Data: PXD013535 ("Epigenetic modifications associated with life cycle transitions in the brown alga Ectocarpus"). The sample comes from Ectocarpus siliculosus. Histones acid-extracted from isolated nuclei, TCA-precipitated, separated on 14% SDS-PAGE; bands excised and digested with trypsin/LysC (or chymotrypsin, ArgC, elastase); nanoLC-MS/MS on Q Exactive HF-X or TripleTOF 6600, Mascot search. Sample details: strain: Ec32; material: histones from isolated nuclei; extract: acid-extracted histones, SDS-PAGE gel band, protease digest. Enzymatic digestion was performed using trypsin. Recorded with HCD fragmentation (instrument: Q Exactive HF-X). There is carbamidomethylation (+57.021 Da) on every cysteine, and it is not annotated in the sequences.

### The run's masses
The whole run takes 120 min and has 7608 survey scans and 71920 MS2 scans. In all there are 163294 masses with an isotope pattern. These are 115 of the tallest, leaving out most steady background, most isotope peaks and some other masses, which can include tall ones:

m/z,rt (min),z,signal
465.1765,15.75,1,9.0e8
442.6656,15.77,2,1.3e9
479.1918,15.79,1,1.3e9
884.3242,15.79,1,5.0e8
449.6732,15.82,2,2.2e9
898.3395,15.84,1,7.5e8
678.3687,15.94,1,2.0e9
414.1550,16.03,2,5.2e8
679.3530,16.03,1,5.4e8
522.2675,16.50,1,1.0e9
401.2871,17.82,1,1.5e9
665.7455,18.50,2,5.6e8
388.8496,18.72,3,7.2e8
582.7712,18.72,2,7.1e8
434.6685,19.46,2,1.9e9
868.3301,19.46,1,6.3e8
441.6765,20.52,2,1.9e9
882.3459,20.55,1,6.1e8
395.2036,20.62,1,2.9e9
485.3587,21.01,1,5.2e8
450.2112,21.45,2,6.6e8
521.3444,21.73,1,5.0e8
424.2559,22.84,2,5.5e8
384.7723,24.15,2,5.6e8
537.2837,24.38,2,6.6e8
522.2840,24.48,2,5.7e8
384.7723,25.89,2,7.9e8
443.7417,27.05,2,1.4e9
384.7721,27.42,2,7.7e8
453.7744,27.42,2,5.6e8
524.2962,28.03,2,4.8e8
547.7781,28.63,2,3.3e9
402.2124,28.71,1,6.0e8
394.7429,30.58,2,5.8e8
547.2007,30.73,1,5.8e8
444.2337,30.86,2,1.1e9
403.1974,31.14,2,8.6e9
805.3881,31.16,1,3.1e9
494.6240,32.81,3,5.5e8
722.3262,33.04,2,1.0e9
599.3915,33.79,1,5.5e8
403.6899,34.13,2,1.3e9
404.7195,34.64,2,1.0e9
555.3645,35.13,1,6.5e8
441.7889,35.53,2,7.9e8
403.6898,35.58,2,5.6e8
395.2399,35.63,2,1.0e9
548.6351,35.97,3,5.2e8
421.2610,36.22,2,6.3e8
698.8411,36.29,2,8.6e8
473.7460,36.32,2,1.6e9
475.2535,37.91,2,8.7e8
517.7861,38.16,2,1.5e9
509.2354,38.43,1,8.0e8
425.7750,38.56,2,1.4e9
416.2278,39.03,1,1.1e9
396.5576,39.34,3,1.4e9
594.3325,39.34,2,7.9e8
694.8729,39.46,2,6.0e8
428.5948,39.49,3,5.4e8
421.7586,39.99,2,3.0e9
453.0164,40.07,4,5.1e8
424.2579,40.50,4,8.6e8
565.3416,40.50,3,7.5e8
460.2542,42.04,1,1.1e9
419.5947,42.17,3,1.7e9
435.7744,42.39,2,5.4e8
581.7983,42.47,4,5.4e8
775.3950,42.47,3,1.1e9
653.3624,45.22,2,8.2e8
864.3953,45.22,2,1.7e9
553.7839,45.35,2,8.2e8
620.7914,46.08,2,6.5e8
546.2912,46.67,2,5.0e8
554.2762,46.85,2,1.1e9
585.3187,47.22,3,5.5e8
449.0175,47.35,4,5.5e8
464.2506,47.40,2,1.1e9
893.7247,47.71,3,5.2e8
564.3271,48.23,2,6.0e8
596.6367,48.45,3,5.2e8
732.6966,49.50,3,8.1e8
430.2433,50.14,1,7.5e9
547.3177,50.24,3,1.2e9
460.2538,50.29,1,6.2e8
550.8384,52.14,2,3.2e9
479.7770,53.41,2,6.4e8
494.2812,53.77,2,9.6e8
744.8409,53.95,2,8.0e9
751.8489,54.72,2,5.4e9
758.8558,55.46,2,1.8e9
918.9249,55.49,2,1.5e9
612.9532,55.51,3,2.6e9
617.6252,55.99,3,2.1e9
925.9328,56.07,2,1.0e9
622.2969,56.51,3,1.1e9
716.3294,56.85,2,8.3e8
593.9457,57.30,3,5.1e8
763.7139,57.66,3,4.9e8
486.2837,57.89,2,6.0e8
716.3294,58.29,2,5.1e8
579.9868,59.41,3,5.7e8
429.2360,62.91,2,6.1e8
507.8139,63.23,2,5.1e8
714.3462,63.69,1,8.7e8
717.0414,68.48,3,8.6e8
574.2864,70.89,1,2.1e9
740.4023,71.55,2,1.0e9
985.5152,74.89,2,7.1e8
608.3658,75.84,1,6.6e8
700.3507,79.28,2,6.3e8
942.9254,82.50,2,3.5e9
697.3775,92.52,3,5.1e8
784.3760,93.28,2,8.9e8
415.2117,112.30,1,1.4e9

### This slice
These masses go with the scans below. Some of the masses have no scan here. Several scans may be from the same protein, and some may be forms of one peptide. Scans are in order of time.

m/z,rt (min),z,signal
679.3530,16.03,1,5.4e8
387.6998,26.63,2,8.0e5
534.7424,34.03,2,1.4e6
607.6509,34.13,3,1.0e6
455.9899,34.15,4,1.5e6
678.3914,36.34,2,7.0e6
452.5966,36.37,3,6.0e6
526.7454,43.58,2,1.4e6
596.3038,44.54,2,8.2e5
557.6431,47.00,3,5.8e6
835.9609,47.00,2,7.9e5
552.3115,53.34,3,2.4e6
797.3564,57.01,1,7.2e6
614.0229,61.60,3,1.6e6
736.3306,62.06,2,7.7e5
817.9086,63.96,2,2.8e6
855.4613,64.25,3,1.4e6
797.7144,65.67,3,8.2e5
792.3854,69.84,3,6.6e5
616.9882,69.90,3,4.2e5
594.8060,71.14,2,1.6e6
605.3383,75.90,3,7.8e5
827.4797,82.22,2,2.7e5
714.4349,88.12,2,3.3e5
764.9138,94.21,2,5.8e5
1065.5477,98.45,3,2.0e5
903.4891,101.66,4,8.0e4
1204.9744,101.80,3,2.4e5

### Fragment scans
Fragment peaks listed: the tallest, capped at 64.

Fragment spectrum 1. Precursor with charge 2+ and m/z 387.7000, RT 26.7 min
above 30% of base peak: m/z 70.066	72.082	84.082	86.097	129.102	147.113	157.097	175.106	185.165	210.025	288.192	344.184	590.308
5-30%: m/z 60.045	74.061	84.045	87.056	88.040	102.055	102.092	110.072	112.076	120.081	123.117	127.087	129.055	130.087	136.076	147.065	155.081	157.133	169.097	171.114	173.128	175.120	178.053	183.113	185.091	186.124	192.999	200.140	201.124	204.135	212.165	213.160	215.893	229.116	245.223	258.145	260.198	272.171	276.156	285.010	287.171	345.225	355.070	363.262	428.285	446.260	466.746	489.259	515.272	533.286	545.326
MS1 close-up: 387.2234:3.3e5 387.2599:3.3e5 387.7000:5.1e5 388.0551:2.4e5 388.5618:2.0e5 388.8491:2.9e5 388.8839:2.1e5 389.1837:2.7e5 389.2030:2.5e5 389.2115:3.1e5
Ion assignments:
- y1, 175.120
- y3, 345.225
- y5, 533.286
- y6, 590.308
- y7^2, 344.184
- b2, 185.091
- a1, 60.045
- a2, 157.097
- immonium P, 70.066
- immonium L/I, 86.097
Ranked matches:
1) SPGGMGIR (99%)
Source protein: Pyruvate carboxylase (PYC, D8LCR8)

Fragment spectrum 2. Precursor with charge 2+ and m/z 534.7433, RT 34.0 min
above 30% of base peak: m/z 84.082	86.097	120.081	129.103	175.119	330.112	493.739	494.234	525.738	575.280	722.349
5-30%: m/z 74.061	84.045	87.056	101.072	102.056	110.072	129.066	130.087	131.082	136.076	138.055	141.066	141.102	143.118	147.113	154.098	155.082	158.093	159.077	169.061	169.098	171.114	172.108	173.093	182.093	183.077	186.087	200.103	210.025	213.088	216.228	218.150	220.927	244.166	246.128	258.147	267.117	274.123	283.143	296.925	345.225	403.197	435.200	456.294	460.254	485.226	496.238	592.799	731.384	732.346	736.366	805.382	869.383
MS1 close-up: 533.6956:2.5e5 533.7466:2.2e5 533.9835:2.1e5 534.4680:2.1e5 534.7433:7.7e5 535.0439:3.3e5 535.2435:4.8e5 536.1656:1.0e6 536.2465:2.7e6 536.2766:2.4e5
Ion assignments:
- y1, 175.119
- y3, 345.225
- y4, 460.254
- y5, 575.280
- y6, 722.349
- y7, 869.383
- y7^2, 435.200
- b2, 200.103
- y1-17, 158.093
- y7-64, 805.382
- y7-64^2, 403.197
- b2-18, 182.093
- b2-17, 183.077
- b3-64, 283.143
- b3-17, 330.112
- a1, 101.072
- a2, 172.108
- prec-18^2, 525.738
- immonium Q-17, 84.045
- immonium F, 120.081
Ranked matches:
1) QAM[Oxidation]FDDAVR (99%)
Source protein: Pyruvate carboxylase (PYC, D8LCR8)

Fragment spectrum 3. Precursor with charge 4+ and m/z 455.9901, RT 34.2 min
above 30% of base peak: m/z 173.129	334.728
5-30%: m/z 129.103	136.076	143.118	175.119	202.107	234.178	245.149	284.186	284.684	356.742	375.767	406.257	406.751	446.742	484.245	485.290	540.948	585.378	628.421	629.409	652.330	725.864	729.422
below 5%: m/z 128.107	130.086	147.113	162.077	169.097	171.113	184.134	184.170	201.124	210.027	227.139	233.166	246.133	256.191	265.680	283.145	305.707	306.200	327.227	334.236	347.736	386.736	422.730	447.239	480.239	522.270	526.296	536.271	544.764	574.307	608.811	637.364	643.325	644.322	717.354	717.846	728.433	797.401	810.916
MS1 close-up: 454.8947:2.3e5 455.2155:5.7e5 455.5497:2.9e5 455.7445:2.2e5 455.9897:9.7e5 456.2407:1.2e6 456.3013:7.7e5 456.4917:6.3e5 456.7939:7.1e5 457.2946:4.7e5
Ion assignments:
- y1, 175.119
- y6^2, 422.730
- y7^2, 480.239
- y8^2, 544.764
- y9^2, 608.811
- y10^2, 652.330
- y11^2, 725.864
- y11^3, 484.245
- y13^2, 810.916
- y13^3, 540.948
- b2, 201.124
- y10-18^2, 643.325
- y11-17^2, 717.354
- a2, 173.129
Ranked matches:
1) TVGIFSKEDRFTQHR (99%)
Source protein: Pyruvate carboxylase (PYC, D8LCR8)

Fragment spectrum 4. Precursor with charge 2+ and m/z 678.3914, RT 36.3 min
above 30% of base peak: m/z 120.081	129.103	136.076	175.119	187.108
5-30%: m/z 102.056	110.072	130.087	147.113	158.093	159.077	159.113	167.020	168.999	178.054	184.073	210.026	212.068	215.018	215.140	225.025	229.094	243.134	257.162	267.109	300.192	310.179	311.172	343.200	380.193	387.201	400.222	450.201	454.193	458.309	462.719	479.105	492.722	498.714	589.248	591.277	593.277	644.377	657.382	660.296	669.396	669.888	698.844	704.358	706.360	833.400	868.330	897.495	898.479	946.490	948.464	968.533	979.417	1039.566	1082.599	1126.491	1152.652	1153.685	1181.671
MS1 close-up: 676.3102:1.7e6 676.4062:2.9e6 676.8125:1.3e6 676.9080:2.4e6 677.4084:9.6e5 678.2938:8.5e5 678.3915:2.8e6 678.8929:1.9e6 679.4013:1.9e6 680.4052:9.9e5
Ion assignments:
- y1, 175.119
- y4, 458.309
- y6, 644.377
- b2, 187.108
- b3, 300.192
- b9, 898.479
- b11, 1082.599
- b12, 1181.671
- y1-17, 158.093
- y2-17, 257.162
- y8-17, 897.495
- y9-17, 968.533
- y10-17, 1039.566
- y11-17, 1152.652
- a2, 159.113
- prec-18^2, 669.396
- prec-17^2, 669.888
- immonium E, 102.056
Ranked matches:
1) SVLAANRGEIAVR (99%)
Source protein: Pyruvate carboxylase (PYC, D8LCR8)

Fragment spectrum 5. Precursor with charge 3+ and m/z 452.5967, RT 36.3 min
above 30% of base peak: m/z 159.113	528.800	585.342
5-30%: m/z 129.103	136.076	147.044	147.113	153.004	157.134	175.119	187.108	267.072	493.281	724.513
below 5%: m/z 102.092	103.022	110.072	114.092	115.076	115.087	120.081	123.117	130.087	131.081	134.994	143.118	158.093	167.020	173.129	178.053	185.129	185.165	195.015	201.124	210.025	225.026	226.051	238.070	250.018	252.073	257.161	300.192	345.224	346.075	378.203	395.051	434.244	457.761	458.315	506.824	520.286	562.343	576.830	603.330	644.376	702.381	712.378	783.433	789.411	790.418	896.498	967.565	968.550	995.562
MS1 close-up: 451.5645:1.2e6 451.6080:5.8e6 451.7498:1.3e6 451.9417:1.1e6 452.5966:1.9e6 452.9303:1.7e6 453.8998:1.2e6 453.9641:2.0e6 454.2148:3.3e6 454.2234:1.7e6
The same neutral mass as scan 4, at another charge and at about the same time. Shared peaks include scan 4's b2, b3, y1 and y6.
Ion assignments:
- y1, 175.119
- y3, 345.224
- y6, 644.376
- y8^2, 457.761
- y9^2, 493.281
- y10^2, 528.800
- y11^2, 585.342
- b2, 187.108
- b3, 300.192
- y1-17, 158.093
- y2-17, 257.161
- y10-17^2, 520.286
- y11-17^2, 576.830
- a2, 159.113
- int(LA-28), 157.134
- int(LA), 185.129
Ranked matches:
1) SVLAANRGEIAVR (99%)
Source protein: Pyruvate carboxylase (PYC, D8LCR8)

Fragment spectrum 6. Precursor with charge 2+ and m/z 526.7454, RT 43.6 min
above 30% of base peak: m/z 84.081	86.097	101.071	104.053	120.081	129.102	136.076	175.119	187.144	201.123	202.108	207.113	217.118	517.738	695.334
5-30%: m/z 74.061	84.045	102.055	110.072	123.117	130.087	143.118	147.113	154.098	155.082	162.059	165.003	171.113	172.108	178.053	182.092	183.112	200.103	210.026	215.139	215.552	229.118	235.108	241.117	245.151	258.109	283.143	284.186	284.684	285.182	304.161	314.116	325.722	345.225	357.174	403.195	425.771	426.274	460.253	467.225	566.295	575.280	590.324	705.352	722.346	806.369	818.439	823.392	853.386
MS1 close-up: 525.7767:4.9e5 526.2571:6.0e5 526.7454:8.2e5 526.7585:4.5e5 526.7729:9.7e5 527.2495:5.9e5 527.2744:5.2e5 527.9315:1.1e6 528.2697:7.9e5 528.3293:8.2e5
Relative to scan 2, the neutral mass is about 16.00 Da lighter. The peaks in common include that scan's b2, y1, y3, y4, y5 and y6. Moved by the same mass: that scan's y7 to 853.386.
Ion assignments:
- y1, 175.119
- y3, 345.225
- y4, 460.253
- y5, 575.280
- y6, 722.346
- y7, 853.386
- b2, 200.103
- b2-18, 182.092
- b3-17, 314.116
- a1, 101.071
- a2, 172.108
- prec-18^2, 517.738
- immonium Q-17, 84.045
- immonium M, 104.053
- immonium F, 120.081
Ranked matches:
1) QAMFDDAVR (99%)
Source protein: Pyruvate carboxylase (PYC, D8LCR8)

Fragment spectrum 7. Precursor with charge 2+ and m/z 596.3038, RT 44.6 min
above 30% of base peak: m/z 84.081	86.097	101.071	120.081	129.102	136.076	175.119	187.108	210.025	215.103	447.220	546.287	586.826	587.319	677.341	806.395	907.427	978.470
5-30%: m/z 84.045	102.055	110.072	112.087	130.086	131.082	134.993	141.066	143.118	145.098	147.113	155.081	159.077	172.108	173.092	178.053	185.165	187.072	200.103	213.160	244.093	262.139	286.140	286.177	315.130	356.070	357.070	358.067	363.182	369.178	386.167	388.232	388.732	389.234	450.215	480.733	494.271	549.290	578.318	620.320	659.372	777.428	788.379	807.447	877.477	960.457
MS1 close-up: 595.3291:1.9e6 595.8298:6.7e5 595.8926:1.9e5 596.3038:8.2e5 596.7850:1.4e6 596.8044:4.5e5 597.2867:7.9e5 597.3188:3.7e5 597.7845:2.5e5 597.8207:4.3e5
Ion assignments:
- y1, 147.113
- y2, 262.139
- y4, 447.220
- y5, 546.287
- y6, 659.372
- y8, 877.477
- b2, 187.072
- b3, 315.130
- b4, 386.167
- y1-18, 129.102
- y1-17, 130.086
- y9-18^2, 494.271
- a2, 159.077
- immonium Q-17, 84.045
- immonium K-17, 84.081
- immonium L/I, 86.097
- immonium Q, 101.071
- immonium F, 120.081
Ranked matches:
1) ADQAFLVGQDK (99%)
Source protein: Pyruvate carboxylase (PYC, D8LCR8)
Probable second peptide in the scan: DVATEGGLSGMR, charge 2, m/z 596.78; its peaks: y1 175.119, b2 215.103, b3 286.140, y3 363.182, y4 450.215, y6 620.320, y7 677.341, y9 907.427, y10 978.470

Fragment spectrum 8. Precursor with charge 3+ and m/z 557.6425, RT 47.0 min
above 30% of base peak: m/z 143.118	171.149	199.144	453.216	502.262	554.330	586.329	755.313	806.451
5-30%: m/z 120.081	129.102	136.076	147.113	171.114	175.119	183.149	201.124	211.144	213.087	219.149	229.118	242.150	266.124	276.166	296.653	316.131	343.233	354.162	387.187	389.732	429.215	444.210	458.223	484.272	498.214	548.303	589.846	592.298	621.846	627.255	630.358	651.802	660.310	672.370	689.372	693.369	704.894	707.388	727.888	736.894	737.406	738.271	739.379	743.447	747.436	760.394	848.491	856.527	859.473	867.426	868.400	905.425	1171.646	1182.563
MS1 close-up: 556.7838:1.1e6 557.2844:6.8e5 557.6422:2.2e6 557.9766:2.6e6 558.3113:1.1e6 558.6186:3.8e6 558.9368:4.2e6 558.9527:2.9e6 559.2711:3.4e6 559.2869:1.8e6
Ion assignments:
- y1, 175.119
- y2, 276.166
- y4, 502.262
- y5, 630.358
- y6, 743.447
- y7, 856.527
- y10, 1171.646
- y10^2, 586.329
- y11^2, 621.846
- y12^2, 672.370
- y13^2, 736.894
- b2, 199.144
- y10-64^2, 554.330
- y11-64^2, 589.846
- y13-64^2, 704.894
- y13-18^2, 727.888
- b13-18^2, 689.372
- a2, 171.149
- int(PAM[Oxidation]), 316.131
- int(PAM[Oxidation]L), 429.215
Ranked matches:
1) VVETAPAM[Oxidation]LLKPETR (99%)
Source protein: Pyruvate carboxylase (PYC, D8LCR8)
Probable second peptide in the scan: GIALHSQVIQEYCR, charge 3, m/z 558.62; its peaks: b2 171.114, b3 242.150, y3 498.214, y4 627.255, b7 707.388, y5 755.313, b8 806.451, y6 868.400, y9 1182.563

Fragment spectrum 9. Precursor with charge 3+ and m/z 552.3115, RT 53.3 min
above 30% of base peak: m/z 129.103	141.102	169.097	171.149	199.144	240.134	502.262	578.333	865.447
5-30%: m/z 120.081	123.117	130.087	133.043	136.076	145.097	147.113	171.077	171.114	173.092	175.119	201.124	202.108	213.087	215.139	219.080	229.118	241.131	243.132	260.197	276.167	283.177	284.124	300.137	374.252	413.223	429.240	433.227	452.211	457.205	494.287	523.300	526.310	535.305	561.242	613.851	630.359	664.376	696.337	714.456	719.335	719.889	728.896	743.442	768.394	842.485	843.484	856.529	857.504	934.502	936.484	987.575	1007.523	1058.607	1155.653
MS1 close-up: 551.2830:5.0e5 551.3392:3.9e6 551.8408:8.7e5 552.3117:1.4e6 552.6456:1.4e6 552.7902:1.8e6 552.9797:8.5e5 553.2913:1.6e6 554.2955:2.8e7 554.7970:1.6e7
Against scan 8, this peptide measures about 15.99 Da lighter. The peaks in common include scan 8's b2, y1, y2, y4, y5, y6 and y7. Moved by the same mass, divided by the ion's charge: that scan's y10 to 1155.653, y10^2 to 578.333, y11^2 to 613.851, y12^2 to 664.376, y13^2 to 728.896.
Ion assignments:
- y1, 175.119
- y2, 276.167
- y4, 502.262
- y5, 630.359
- y6, 743.442
- y7, 856.529
- y8, 987.575
- y8^2, 494.287
- y9, 1058.607
- y10, 1155.653
- y10^2, 578.333
- y11^2, 613.851
- y12^2, 664.376
- y13^2, 728.896
- b2, 199.144
- b4, 429.240
- y13-18^2, 719.889
- a2, 171.149
- int(APA), 240.134
- int(PAM), 300.137
- int(PAML), 413.223
- int(PAMLL), 526.310
Ranked matches:
1) VVETAPAMLLKPETR (99%)
Source protein: Pyruvate carboxylase (PYC, D8LCR8)

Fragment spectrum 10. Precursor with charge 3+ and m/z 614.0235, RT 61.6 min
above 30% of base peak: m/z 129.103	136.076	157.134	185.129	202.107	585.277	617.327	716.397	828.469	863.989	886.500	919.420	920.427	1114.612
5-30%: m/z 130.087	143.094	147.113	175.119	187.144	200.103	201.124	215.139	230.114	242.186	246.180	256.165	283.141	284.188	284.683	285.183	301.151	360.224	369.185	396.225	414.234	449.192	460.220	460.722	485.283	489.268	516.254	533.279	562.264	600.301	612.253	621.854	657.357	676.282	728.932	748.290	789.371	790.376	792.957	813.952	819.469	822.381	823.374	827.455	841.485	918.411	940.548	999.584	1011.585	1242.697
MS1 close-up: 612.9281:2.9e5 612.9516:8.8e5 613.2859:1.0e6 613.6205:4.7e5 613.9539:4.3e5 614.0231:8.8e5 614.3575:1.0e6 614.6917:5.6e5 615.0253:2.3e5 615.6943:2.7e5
Ion assignments:
- y1, 147.113
- y2, 246.180
- y3, 360.224
- y4, 489.268
- y5, 617.327
- y6, 716.397
- y8, 886.500
- y9, 999.584
- y10, 1114.612
- y11, 1242.697
- y11^2, 621.854
- y15^2, 792.957
- y16^2, 828.469
- y17^2, 863.989
- b2, 185.129
- b3, 256.165
- b9, 841.485
- b11, 1011.585
- y1-18, 129.103
- y1-17, 130.087
- y5-17, 600.301
- y16-18^2, 819.469
- a2, 157.134
- int(TL-28), 187.144
- int(AAG), 200.103
- int(TL), 215.139
- int(GAT), 230.114
- int(LK), 242.186
- int(AGAT), 301.151
- int(KDLG), 414.234
Ranked matches:
1) IAAGATLKDLGLVQENVK (99%)
Source protein: Pyruvate carboxylase (PYC, D8LCR8)

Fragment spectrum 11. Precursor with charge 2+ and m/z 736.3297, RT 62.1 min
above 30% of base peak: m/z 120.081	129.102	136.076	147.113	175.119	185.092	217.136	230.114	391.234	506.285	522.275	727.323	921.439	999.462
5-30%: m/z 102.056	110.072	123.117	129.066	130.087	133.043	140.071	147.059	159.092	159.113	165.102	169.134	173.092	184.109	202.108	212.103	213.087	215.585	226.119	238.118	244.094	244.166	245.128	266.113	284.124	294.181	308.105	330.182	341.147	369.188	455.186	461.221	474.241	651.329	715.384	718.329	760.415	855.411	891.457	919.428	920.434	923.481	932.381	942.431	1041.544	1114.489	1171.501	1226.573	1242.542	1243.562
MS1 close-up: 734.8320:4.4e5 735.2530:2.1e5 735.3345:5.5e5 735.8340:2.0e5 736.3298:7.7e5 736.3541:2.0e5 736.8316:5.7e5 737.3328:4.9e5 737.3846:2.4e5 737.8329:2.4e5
Ion assignments:
- y1, 147.113
- y2, 294.181
- y3, 391.234
- y4, 522.275
- y7, 855.411
- y9, 999.462
- y10, 1114.489
- y11, 1171.501
- y12, 1242.542
- b2, 230.114
- y1-18, 129.102
- y1-17, 130.087
- b2-18, 212.103
- b2-17, 213.087
- b3-17, 284.124
- b4-17, 341.147
- b5-18, 455.186
- b10-18, 932.381
- prec-18^2, 727.323
- int(AG), 129.066
- int(TA), 173.092
- int(AGD), 244.094
- int(PF), 245.128
- immonium E, 102.056
- immonium F, 120.081
Ranked matches:
1) QTAGDGSGFEMPFK (99%)
Source protein: Pyruvate carboxylase (PYC, D8LCR8)

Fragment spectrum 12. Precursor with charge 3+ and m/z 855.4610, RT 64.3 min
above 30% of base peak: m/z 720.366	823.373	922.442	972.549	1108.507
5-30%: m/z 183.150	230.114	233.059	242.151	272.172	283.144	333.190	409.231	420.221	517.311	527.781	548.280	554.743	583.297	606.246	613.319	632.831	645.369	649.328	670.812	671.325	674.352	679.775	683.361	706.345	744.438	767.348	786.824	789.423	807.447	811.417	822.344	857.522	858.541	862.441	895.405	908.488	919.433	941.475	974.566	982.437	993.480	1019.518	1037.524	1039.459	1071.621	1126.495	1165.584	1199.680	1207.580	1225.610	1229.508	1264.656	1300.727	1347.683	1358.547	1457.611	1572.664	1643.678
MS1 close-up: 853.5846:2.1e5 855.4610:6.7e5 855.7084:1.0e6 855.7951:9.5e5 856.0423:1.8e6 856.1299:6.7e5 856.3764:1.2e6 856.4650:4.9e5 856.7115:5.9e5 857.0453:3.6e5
Ion assignments:
- y4, 517.311
- y5, 645.369
- y6, 744.438
- y7, 857.522
- y8, 972.549
- y9, 1071.621
- y10, 1199.680
- y11, 1300.727
- b2, 242.151
- b8, 908.488
- b9, 1037.524
- b10, 1165.584
- b10^2, 583.297
- b11, 1264.656
- b11^2, 632.831
- b12^2, 683.361
- b7-18, 789.423
- b9-18, 1019.518
- b12-18, 1347.683
- b12-18^2, 674.352
Ranked matches:
1) IQVEHTVTEQVTQVDLVQTQIR (99%)
Source protein: Pyruvate carboxylase (PYC, D8LCR8)

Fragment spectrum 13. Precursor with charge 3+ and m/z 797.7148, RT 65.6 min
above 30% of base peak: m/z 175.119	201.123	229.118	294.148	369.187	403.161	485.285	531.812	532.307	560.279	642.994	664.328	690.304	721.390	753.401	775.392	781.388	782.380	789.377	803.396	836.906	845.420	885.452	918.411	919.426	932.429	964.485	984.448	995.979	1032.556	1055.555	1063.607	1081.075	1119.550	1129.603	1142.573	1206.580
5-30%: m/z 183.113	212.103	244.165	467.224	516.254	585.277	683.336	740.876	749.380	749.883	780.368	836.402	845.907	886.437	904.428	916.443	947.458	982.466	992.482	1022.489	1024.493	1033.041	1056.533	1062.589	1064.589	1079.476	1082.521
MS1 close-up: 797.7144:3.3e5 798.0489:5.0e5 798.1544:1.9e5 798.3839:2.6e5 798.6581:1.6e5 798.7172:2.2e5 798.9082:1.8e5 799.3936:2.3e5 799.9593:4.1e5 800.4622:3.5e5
Ion assignments:
- y2, 294.148
- y8, 1022.489
- y9, 1119.550
- y9^2, 560.279
- y10, 1206.580
- y14^2, 781.388
- y15^2, 845.420
- y17^2, 947.458
- y18^2, 995.979
- y19^2, 1024.493
- y19^3, 683.336
- b2, 229.118
- y9-64, 1055.555
- y15-18^2, 836.402
- y15-17^2, 836.906
- b19-17^2, 984.448
- a2, 201.123
- int(GPG), 212.103
Ranked matches:
1) IDDGPGFQGANISPHYDSLLM[Oxidation]K (99%)
Source protein: Pyruvate carboxylase (PYC, D8LCR8)

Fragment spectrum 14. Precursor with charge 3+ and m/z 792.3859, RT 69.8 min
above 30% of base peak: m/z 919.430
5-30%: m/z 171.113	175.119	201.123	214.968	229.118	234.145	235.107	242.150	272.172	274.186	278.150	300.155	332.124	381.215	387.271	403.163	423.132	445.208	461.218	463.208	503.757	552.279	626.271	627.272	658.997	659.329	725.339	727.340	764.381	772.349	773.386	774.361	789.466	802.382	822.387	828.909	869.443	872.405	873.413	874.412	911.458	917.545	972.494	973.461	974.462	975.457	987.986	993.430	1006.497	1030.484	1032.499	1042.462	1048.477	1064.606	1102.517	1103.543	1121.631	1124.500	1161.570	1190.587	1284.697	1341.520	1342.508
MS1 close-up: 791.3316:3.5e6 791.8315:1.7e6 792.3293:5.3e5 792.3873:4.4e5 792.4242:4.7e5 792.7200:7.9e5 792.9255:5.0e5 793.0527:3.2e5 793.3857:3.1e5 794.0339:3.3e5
Compared with scan 13, the neutral mass is about 15.99 Da lighter. Shared peaks include that scan's b2. Shifted by that mass, divided by the ion's charge: scan 13's y8 to 1006.497, y9 to 1103.543, y9^2 to 552.279, y10 to 1190.587, y14^2 to 773.386.
Ion assignments:
- y2, 278.150
- y7, 869.443
- y8, 1006.497
- y8^2, 503.757
- y9, 1103.543
- y9^2, 552.279
- y10, 1190.587
- y14^2, 773.386
- y18^2, 987.986
- b2, 229.118
- y14-18^2, 764.381
- y15-17^2, 828.909
- a2, 201.123
Ranked matches:
1) IDDGPGFQGANISPHYDSLLMK (90%)
Source protein: Pyruvate carboxylase (PYC, D8LCR8)

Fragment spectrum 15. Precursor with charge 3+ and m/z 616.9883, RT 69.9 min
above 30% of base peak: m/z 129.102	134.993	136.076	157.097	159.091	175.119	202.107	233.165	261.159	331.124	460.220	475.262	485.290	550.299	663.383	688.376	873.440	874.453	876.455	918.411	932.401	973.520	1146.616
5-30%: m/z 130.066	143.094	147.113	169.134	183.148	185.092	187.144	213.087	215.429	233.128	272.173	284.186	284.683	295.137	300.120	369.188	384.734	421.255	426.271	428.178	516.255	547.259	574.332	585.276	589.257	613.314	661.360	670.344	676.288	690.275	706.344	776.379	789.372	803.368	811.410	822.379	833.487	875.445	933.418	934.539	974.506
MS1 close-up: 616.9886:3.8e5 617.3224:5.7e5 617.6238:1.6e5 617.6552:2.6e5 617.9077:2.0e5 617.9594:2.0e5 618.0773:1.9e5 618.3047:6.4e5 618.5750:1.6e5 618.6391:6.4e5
Ion assignments:
- y1, 175.119
- y3, 421.255
- y4, 550.299
- y5, 663.383
- y7, 833.487
- y8, 934.539
- y10, 1146.616
- y15^2, 876.455
- b2, 185.092
- b4, 428.178
- b3-18, 295.137
- b11-17^2, 585.276
- b13-17^2, 706.344
- a2, 157.097
- int(SQD), 331.124
Ranked matches:
1) PSQDFKPDTGLIEVFR (99%)
Source protein: Pyruvate carboxylase (PYC, D8LCR8)

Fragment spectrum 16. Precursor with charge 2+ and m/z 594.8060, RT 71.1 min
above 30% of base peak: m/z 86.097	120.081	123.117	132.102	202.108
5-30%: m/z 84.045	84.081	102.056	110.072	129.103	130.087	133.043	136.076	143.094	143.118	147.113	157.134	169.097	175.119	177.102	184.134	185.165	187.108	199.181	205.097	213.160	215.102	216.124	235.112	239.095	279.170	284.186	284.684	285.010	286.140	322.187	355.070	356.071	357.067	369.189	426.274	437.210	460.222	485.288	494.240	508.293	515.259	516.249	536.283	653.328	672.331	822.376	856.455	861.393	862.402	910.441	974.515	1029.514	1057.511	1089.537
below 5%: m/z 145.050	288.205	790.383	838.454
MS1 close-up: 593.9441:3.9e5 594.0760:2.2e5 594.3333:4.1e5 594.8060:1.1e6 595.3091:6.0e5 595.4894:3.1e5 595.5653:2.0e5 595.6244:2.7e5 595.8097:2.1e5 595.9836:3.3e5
Ion assignments:
- y1, 132.102
- y2, 279.170
- y6, 653.328
- y7, 790.383
- y9, 974.515
- y10, 1089.537
- b2, 215.102
- b3, 286.140
- b5, 536.283
- b9, 910.441
- b10, 1057.511
- a2, 187.108
- a10, 1029.514
- int(GF-28), 177.102
- int(GF), 205.097
- int(AIH), 322.187
- immonium L/I, 86.097
- immonium H, 110.072
- immonium F, 120.081
- immonium Y, 136.076
Ranked matches:
1) VDAIHPGYGFL (99%)
Source protein: Pyruvate carboxylase (PYC, D8LCR8)

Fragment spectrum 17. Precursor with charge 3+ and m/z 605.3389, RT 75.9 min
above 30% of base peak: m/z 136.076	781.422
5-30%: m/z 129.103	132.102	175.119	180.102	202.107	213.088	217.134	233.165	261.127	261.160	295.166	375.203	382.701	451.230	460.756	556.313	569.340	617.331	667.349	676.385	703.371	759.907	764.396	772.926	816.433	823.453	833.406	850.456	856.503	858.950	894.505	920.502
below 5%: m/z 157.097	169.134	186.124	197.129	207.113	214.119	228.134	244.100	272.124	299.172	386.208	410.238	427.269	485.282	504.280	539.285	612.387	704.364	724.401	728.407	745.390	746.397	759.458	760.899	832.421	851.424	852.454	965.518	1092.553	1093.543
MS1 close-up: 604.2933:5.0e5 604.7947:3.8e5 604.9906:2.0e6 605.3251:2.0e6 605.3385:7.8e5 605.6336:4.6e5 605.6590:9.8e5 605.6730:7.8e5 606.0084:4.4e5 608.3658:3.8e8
Ion assignments:
- y1, 175.119
- y5, 676.385
- y6, 823.453
- y7, 920.502
- y7^2, 460.756
- b5, 569.340
- b7, 781.422
- b8, 894.505
- y5-64, 612.387
- y6-64, 759.458
- y7-64, 856.503
- b7-17, 764.396
- b7-17^2, 382.701
- int(PFQM[Oxidation]LL), 746.397
Ranked matches:
1) IREAVPDIPFQM[Oxidation]LLR (95%)
Source protein: Pyruvate carboxylase (PYC, D8LCR8)

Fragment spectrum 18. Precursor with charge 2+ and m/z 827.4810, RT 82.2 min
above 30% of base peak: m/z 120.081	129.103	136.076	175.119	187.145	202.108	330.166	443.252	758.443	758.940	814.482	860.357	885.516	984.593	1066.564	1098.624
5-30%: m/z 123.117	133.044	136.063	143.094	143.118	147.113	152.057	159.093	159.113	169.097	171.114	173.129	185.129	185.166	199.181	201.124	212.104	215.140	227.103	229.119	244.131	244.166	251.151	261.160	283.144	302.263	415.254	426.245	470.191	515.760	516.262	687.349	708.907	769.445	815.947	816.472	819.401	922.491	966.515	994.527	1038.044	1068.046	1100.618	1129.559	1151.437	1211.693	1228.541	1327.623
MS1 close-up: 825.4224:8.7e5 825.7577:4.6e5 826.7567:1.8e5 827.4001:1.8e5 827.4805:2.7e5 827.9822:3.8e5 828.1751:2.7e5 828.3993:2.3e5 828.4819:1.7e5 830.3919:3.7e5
Ion assignments:
- y1, 175.119
- y8, 814.482
- y9, 885.516
- y10, 984.593
- y11, 1098.624
- y12, 1211.693
- b2, 215.140
- b3, 330.166
- b4, 443.252
- b7, 769.445
- a2, 187.145
- a4, 415.254
Ranked matches:
1) TIDLLNVAPATSVALR (99%)
Source protein: Pyruvate carboxylase (PYC, D8LCR8)

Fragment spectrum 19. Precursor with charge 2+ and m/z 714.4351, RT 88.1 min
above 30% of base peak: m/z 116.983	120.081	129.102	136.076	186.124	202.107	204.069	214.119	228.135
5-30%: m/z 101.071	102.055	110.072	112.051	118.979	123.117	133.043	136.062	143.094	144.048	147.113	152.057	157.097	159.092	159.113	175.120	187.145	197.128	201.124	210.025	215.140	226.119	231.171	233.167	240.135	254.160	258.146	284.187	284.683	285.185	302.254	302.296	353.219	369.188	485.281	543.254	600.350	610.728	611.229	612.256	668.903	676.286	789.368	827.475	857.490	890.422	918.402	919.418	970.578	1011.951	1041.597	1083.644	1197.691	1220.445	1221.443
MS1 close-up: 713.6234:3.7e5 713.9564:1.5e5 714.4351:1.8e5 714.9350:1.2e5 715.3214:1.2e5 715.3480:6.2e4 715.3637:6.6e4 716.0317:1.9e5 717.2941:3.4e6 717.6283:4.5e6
Ion assignments:
- y2, 231.171
- b2, 157.097
- b3, 258.146
- b5, 485.281
- b8, 857.490
- b9, 970.578
- b10, 1083.644
- b11, 1197.691
- b3-18, 240.135
- b4-18, 353.219
- a2, 129.102
- immonium F, 120.081
Ranked matches:
1) GVTLNKPFLLNVL (99%)
Source protein: Pyruvate carboxylase (PYC, D8LCR8)

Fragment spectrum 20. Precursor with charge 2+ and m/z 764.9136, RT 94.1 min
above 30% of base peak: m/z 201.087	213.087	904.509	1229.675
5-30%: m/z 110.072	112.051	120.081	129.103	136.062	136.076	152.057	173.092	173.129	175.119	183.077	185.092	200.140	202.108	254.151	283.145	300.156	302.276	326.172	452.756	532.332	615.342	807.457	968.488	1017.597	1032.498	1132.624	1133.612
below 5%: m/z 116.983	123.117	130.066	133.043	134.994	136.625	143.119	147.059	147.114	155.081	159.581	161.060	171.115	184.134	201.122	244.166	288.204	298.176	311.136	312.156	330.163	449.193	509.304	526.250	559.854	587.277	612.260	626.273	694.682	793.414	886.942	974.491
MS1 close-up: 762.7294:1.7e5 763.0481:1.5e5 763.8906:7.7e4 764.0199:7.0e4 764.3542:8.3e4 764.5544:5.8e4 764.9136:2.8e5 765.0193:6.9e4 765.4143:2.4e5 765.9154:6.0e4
Ion assignments:
- y1, 175.119
- y2, 288.204
- y4, 532.332
- y6, 807.457
- y7, 904.509
- y7^2, 452.756
- y8, 1017.597
- y8^2, 509.304
- y9, 1132.624
- y10, 1229.675
- y10^2, 615.342
- b2, 201.087
- b3, 300.156
- b2-18, 183.077
- a2, 173.092
- int(AV-28), 143.119
- int(AV), 171.115
- int(PD-28), 185.092
- int(PD), 213.087
- int(VPD), 312.156
- int(PDI), 326.172
- immonium F, 120.081
Ranked matches:
1) EAVPDIPFQMLLR (99%)
Source protein: Pyruvate carboxylase (PYC, D8LCR8)

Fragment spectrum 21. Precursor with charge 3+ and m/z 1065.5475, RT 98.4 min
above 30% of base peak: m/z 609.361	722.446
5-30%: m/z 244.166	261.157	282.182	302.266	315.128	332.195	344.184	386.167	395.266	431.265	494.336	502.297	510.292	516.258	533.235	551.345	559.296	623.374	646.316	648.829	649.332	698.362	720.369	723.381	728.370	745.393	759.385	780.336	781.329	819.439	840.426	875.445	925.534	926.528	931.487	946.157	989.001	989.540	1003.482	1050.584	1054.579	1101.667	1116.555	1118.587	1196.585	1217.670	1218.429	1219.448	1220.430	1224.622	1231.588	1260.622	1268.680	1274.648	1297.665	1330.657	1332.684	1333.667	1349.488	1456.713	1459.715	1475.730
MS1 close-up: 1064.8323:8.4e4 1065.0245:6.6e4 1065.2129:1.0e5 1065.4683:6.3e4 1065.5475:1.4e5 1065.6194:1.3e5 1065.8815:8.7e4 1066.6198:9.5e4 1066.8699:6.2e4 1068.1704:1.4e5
Ion assignments:
- y2, 261.157
- y3, 332.195
- y4, 431.265
- y5, 502.297
- y6, 649.332
- y7, 720.369
- y8, 819.439
- y10, 989.540
- y11, 1118.587
- y12, 1217.670
- y13, 1332.684
- y14^2, 723.381
- y16^2, 840.426
- y24^2, 1224.622
- b3, 315.128
- b4, 386.167
- b5, 533.235
- b6, 646.316
- b7, 745.393
- b12, 1260.622
- y13-64, 1268.680
- b7-17, 728.370
Ranked matches:
1) ADQAFLVGQDKSPVGAYLDVEGIVAM[Oxidation]AVANK at M+2 (99%)
Source protein: Pyruvate carboxylase (PYC, D8LCR8)

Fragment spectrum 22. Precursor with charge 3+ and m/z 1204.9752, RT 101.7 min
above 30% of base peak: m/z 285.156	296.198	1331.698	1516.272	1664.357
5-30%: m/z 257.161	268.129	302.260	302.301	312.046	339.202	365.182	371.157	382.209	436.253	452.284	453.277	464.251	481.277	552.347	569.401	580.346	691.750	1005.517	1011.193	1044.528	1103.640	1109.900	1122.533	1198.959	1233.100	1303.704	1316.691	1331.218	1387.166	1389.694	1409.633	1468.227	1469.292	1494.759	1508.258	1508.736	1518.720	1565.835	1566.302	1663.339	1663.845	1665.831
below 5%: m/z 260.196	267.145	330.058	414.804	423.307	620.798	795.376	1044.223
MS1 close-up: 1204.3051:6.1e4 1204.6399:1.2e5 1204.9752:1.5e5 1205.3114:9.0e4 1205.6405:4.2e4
Ion assignments:
- y2, 260.196
- y5, 569.401
- y11, 1103.640
- y25^2, 1331.218
- y29^2, 1516.272
- y30^2, 1565.835
- b3, 285.156
- b4, 382.209
- b5, 481.277
- b6, 580.346
- b3-18, 267.145
- b3-17, 268.129
- b4-17, 365.182
- b5-17, 464.251
- a3, 257.161
- a6, 552.347
- int(VPV), 296.198
- int(PGTD), 371.157
Ranked matches:
1) QGVPVVPGTDGPVTTIEEARDFIEGTGVGYPVIIK at M+2 (60%)
2) none of these (40%)
Source protein: Pyruvate carboxylase (PYC, D8LCR8), if the peptide is right

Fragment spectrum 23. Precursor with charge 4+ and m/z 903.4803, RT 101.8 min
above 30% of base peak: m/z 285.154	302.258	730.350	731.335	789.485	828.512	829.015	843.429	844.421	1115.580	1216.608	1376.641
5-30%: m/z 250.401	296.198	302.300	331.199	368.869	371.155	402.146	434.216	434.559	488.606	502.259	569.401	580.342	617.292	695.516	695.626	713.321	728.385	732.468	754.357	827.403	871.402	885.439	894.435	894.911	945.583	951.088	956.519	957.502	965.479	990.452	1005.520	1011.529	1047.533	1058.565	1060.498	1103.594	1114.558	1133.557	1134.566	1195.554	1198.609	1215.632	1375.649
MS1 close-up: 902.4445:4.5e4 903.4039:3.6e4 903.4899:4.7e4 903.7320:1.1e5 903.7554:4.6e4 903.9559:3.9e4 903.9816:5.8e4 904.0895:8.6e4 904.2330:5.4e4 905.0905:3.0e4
Ion assignments:
- y5, 569.401
- y6, 732.468
- y7, 789.485
- y9, 945.583
- y20^2, 1103.594
- b3, 285.154
- b6, 580.342
- b22^2, 1133.557
Ranked matches:
1) QGVPVVPGTDGPVTTIEEARDFIEGTGVGYPVIIK (60%)
2) none of these (40%)
Source protein: Pyruvate carboxylase (PYC, D8LCR8), if the peptide is right

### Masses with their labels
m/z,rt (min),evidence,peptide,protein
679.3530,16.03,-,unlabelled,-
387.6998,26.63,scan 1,SPGGMGIR,PYC
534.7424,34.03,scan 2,QAM[Oxidation]FDDAVR,PYC
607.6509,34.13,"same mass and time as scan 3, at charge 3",TVGIFSKEDRFTQHR,PYC
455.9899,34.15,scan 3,TVGIFSKEDRFTQHR,PYC
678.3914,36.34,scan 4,SVLAANRGEIAVR,PYC
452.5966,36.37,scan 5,SVLAANRGEIAVR,PYC
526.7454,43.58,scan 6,QAMFDDAVR,PYC
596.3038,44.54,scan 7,ADQAFLVGQDK,PYC
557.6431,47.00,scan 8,VVETAPAM[Oxidation]LLKPETR,PYC
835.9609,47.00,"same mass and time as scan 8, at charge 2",VVETAPAM[Oxidation]LLKPETR,PYC
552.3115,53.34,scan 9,VVETAPAMLLKPETR,PYC
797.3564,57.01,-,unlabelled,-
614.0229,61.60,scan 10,IAAGATLKDLGLVQENVK,PYC
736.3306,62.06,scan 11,QTAGDGSGFEMPFK,PYC
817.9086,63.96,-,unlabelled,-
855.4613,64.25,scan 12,IQVEHTVTEQVTQVDLVQTQIR,PYC
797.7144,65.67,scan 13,IDDGPGFQGANISPHYDSLLM[Oxidation]K,PYC
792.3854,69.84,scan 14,IDDGPGFQGANISPHYDSLLMK,PYC
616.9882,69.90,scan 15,PSQDFKPDTGLIEVFR,PYC
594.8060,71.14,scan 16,VDAIHPGYGFL,PYC
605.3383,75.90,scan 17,IREAVPDIPFQM[Oxidation]LLR,PYC
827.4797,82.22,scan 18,TIDLLNVAPATSVALR,PYC
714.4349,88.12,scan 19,GVTLNKPFLLNVL,PYC
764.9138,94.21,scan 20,EAVPDIPFQMLLR,PYC
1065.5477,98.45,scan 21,ADQAFLVGQDKSPVGAYLDVEGIVAM[Oxidation]AVANK at M+2,PYC
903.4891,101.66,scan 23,QGVPVVPGTDGPVTTIEEARDFIEGTGVGYPVIIK (uncertain),"PYC, if the peptide is right"
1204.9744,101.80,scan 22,QGVPVVPGTDGPVTTIEEARDFIEGTGVGYPVIIK at M+2 (uncertain),"PYC, if the peptide is right"

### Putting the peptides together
- Scans 1, 2, 3, 4, 5, 6, 7, 8, 9, 10, 11, 12, 13, 14, 15, 16, 17, 18, 19, 20 and 21: 17 peptides of Pyruvate carboxylase (PYC, D8LCR8). These scans cover residues 44-70, 82-96, 99-140, 295-318, 350-389, 404-449, 475-487, 613-628 and 659-673 of its 1152 residues. Scans 22 and 23 may belong here too.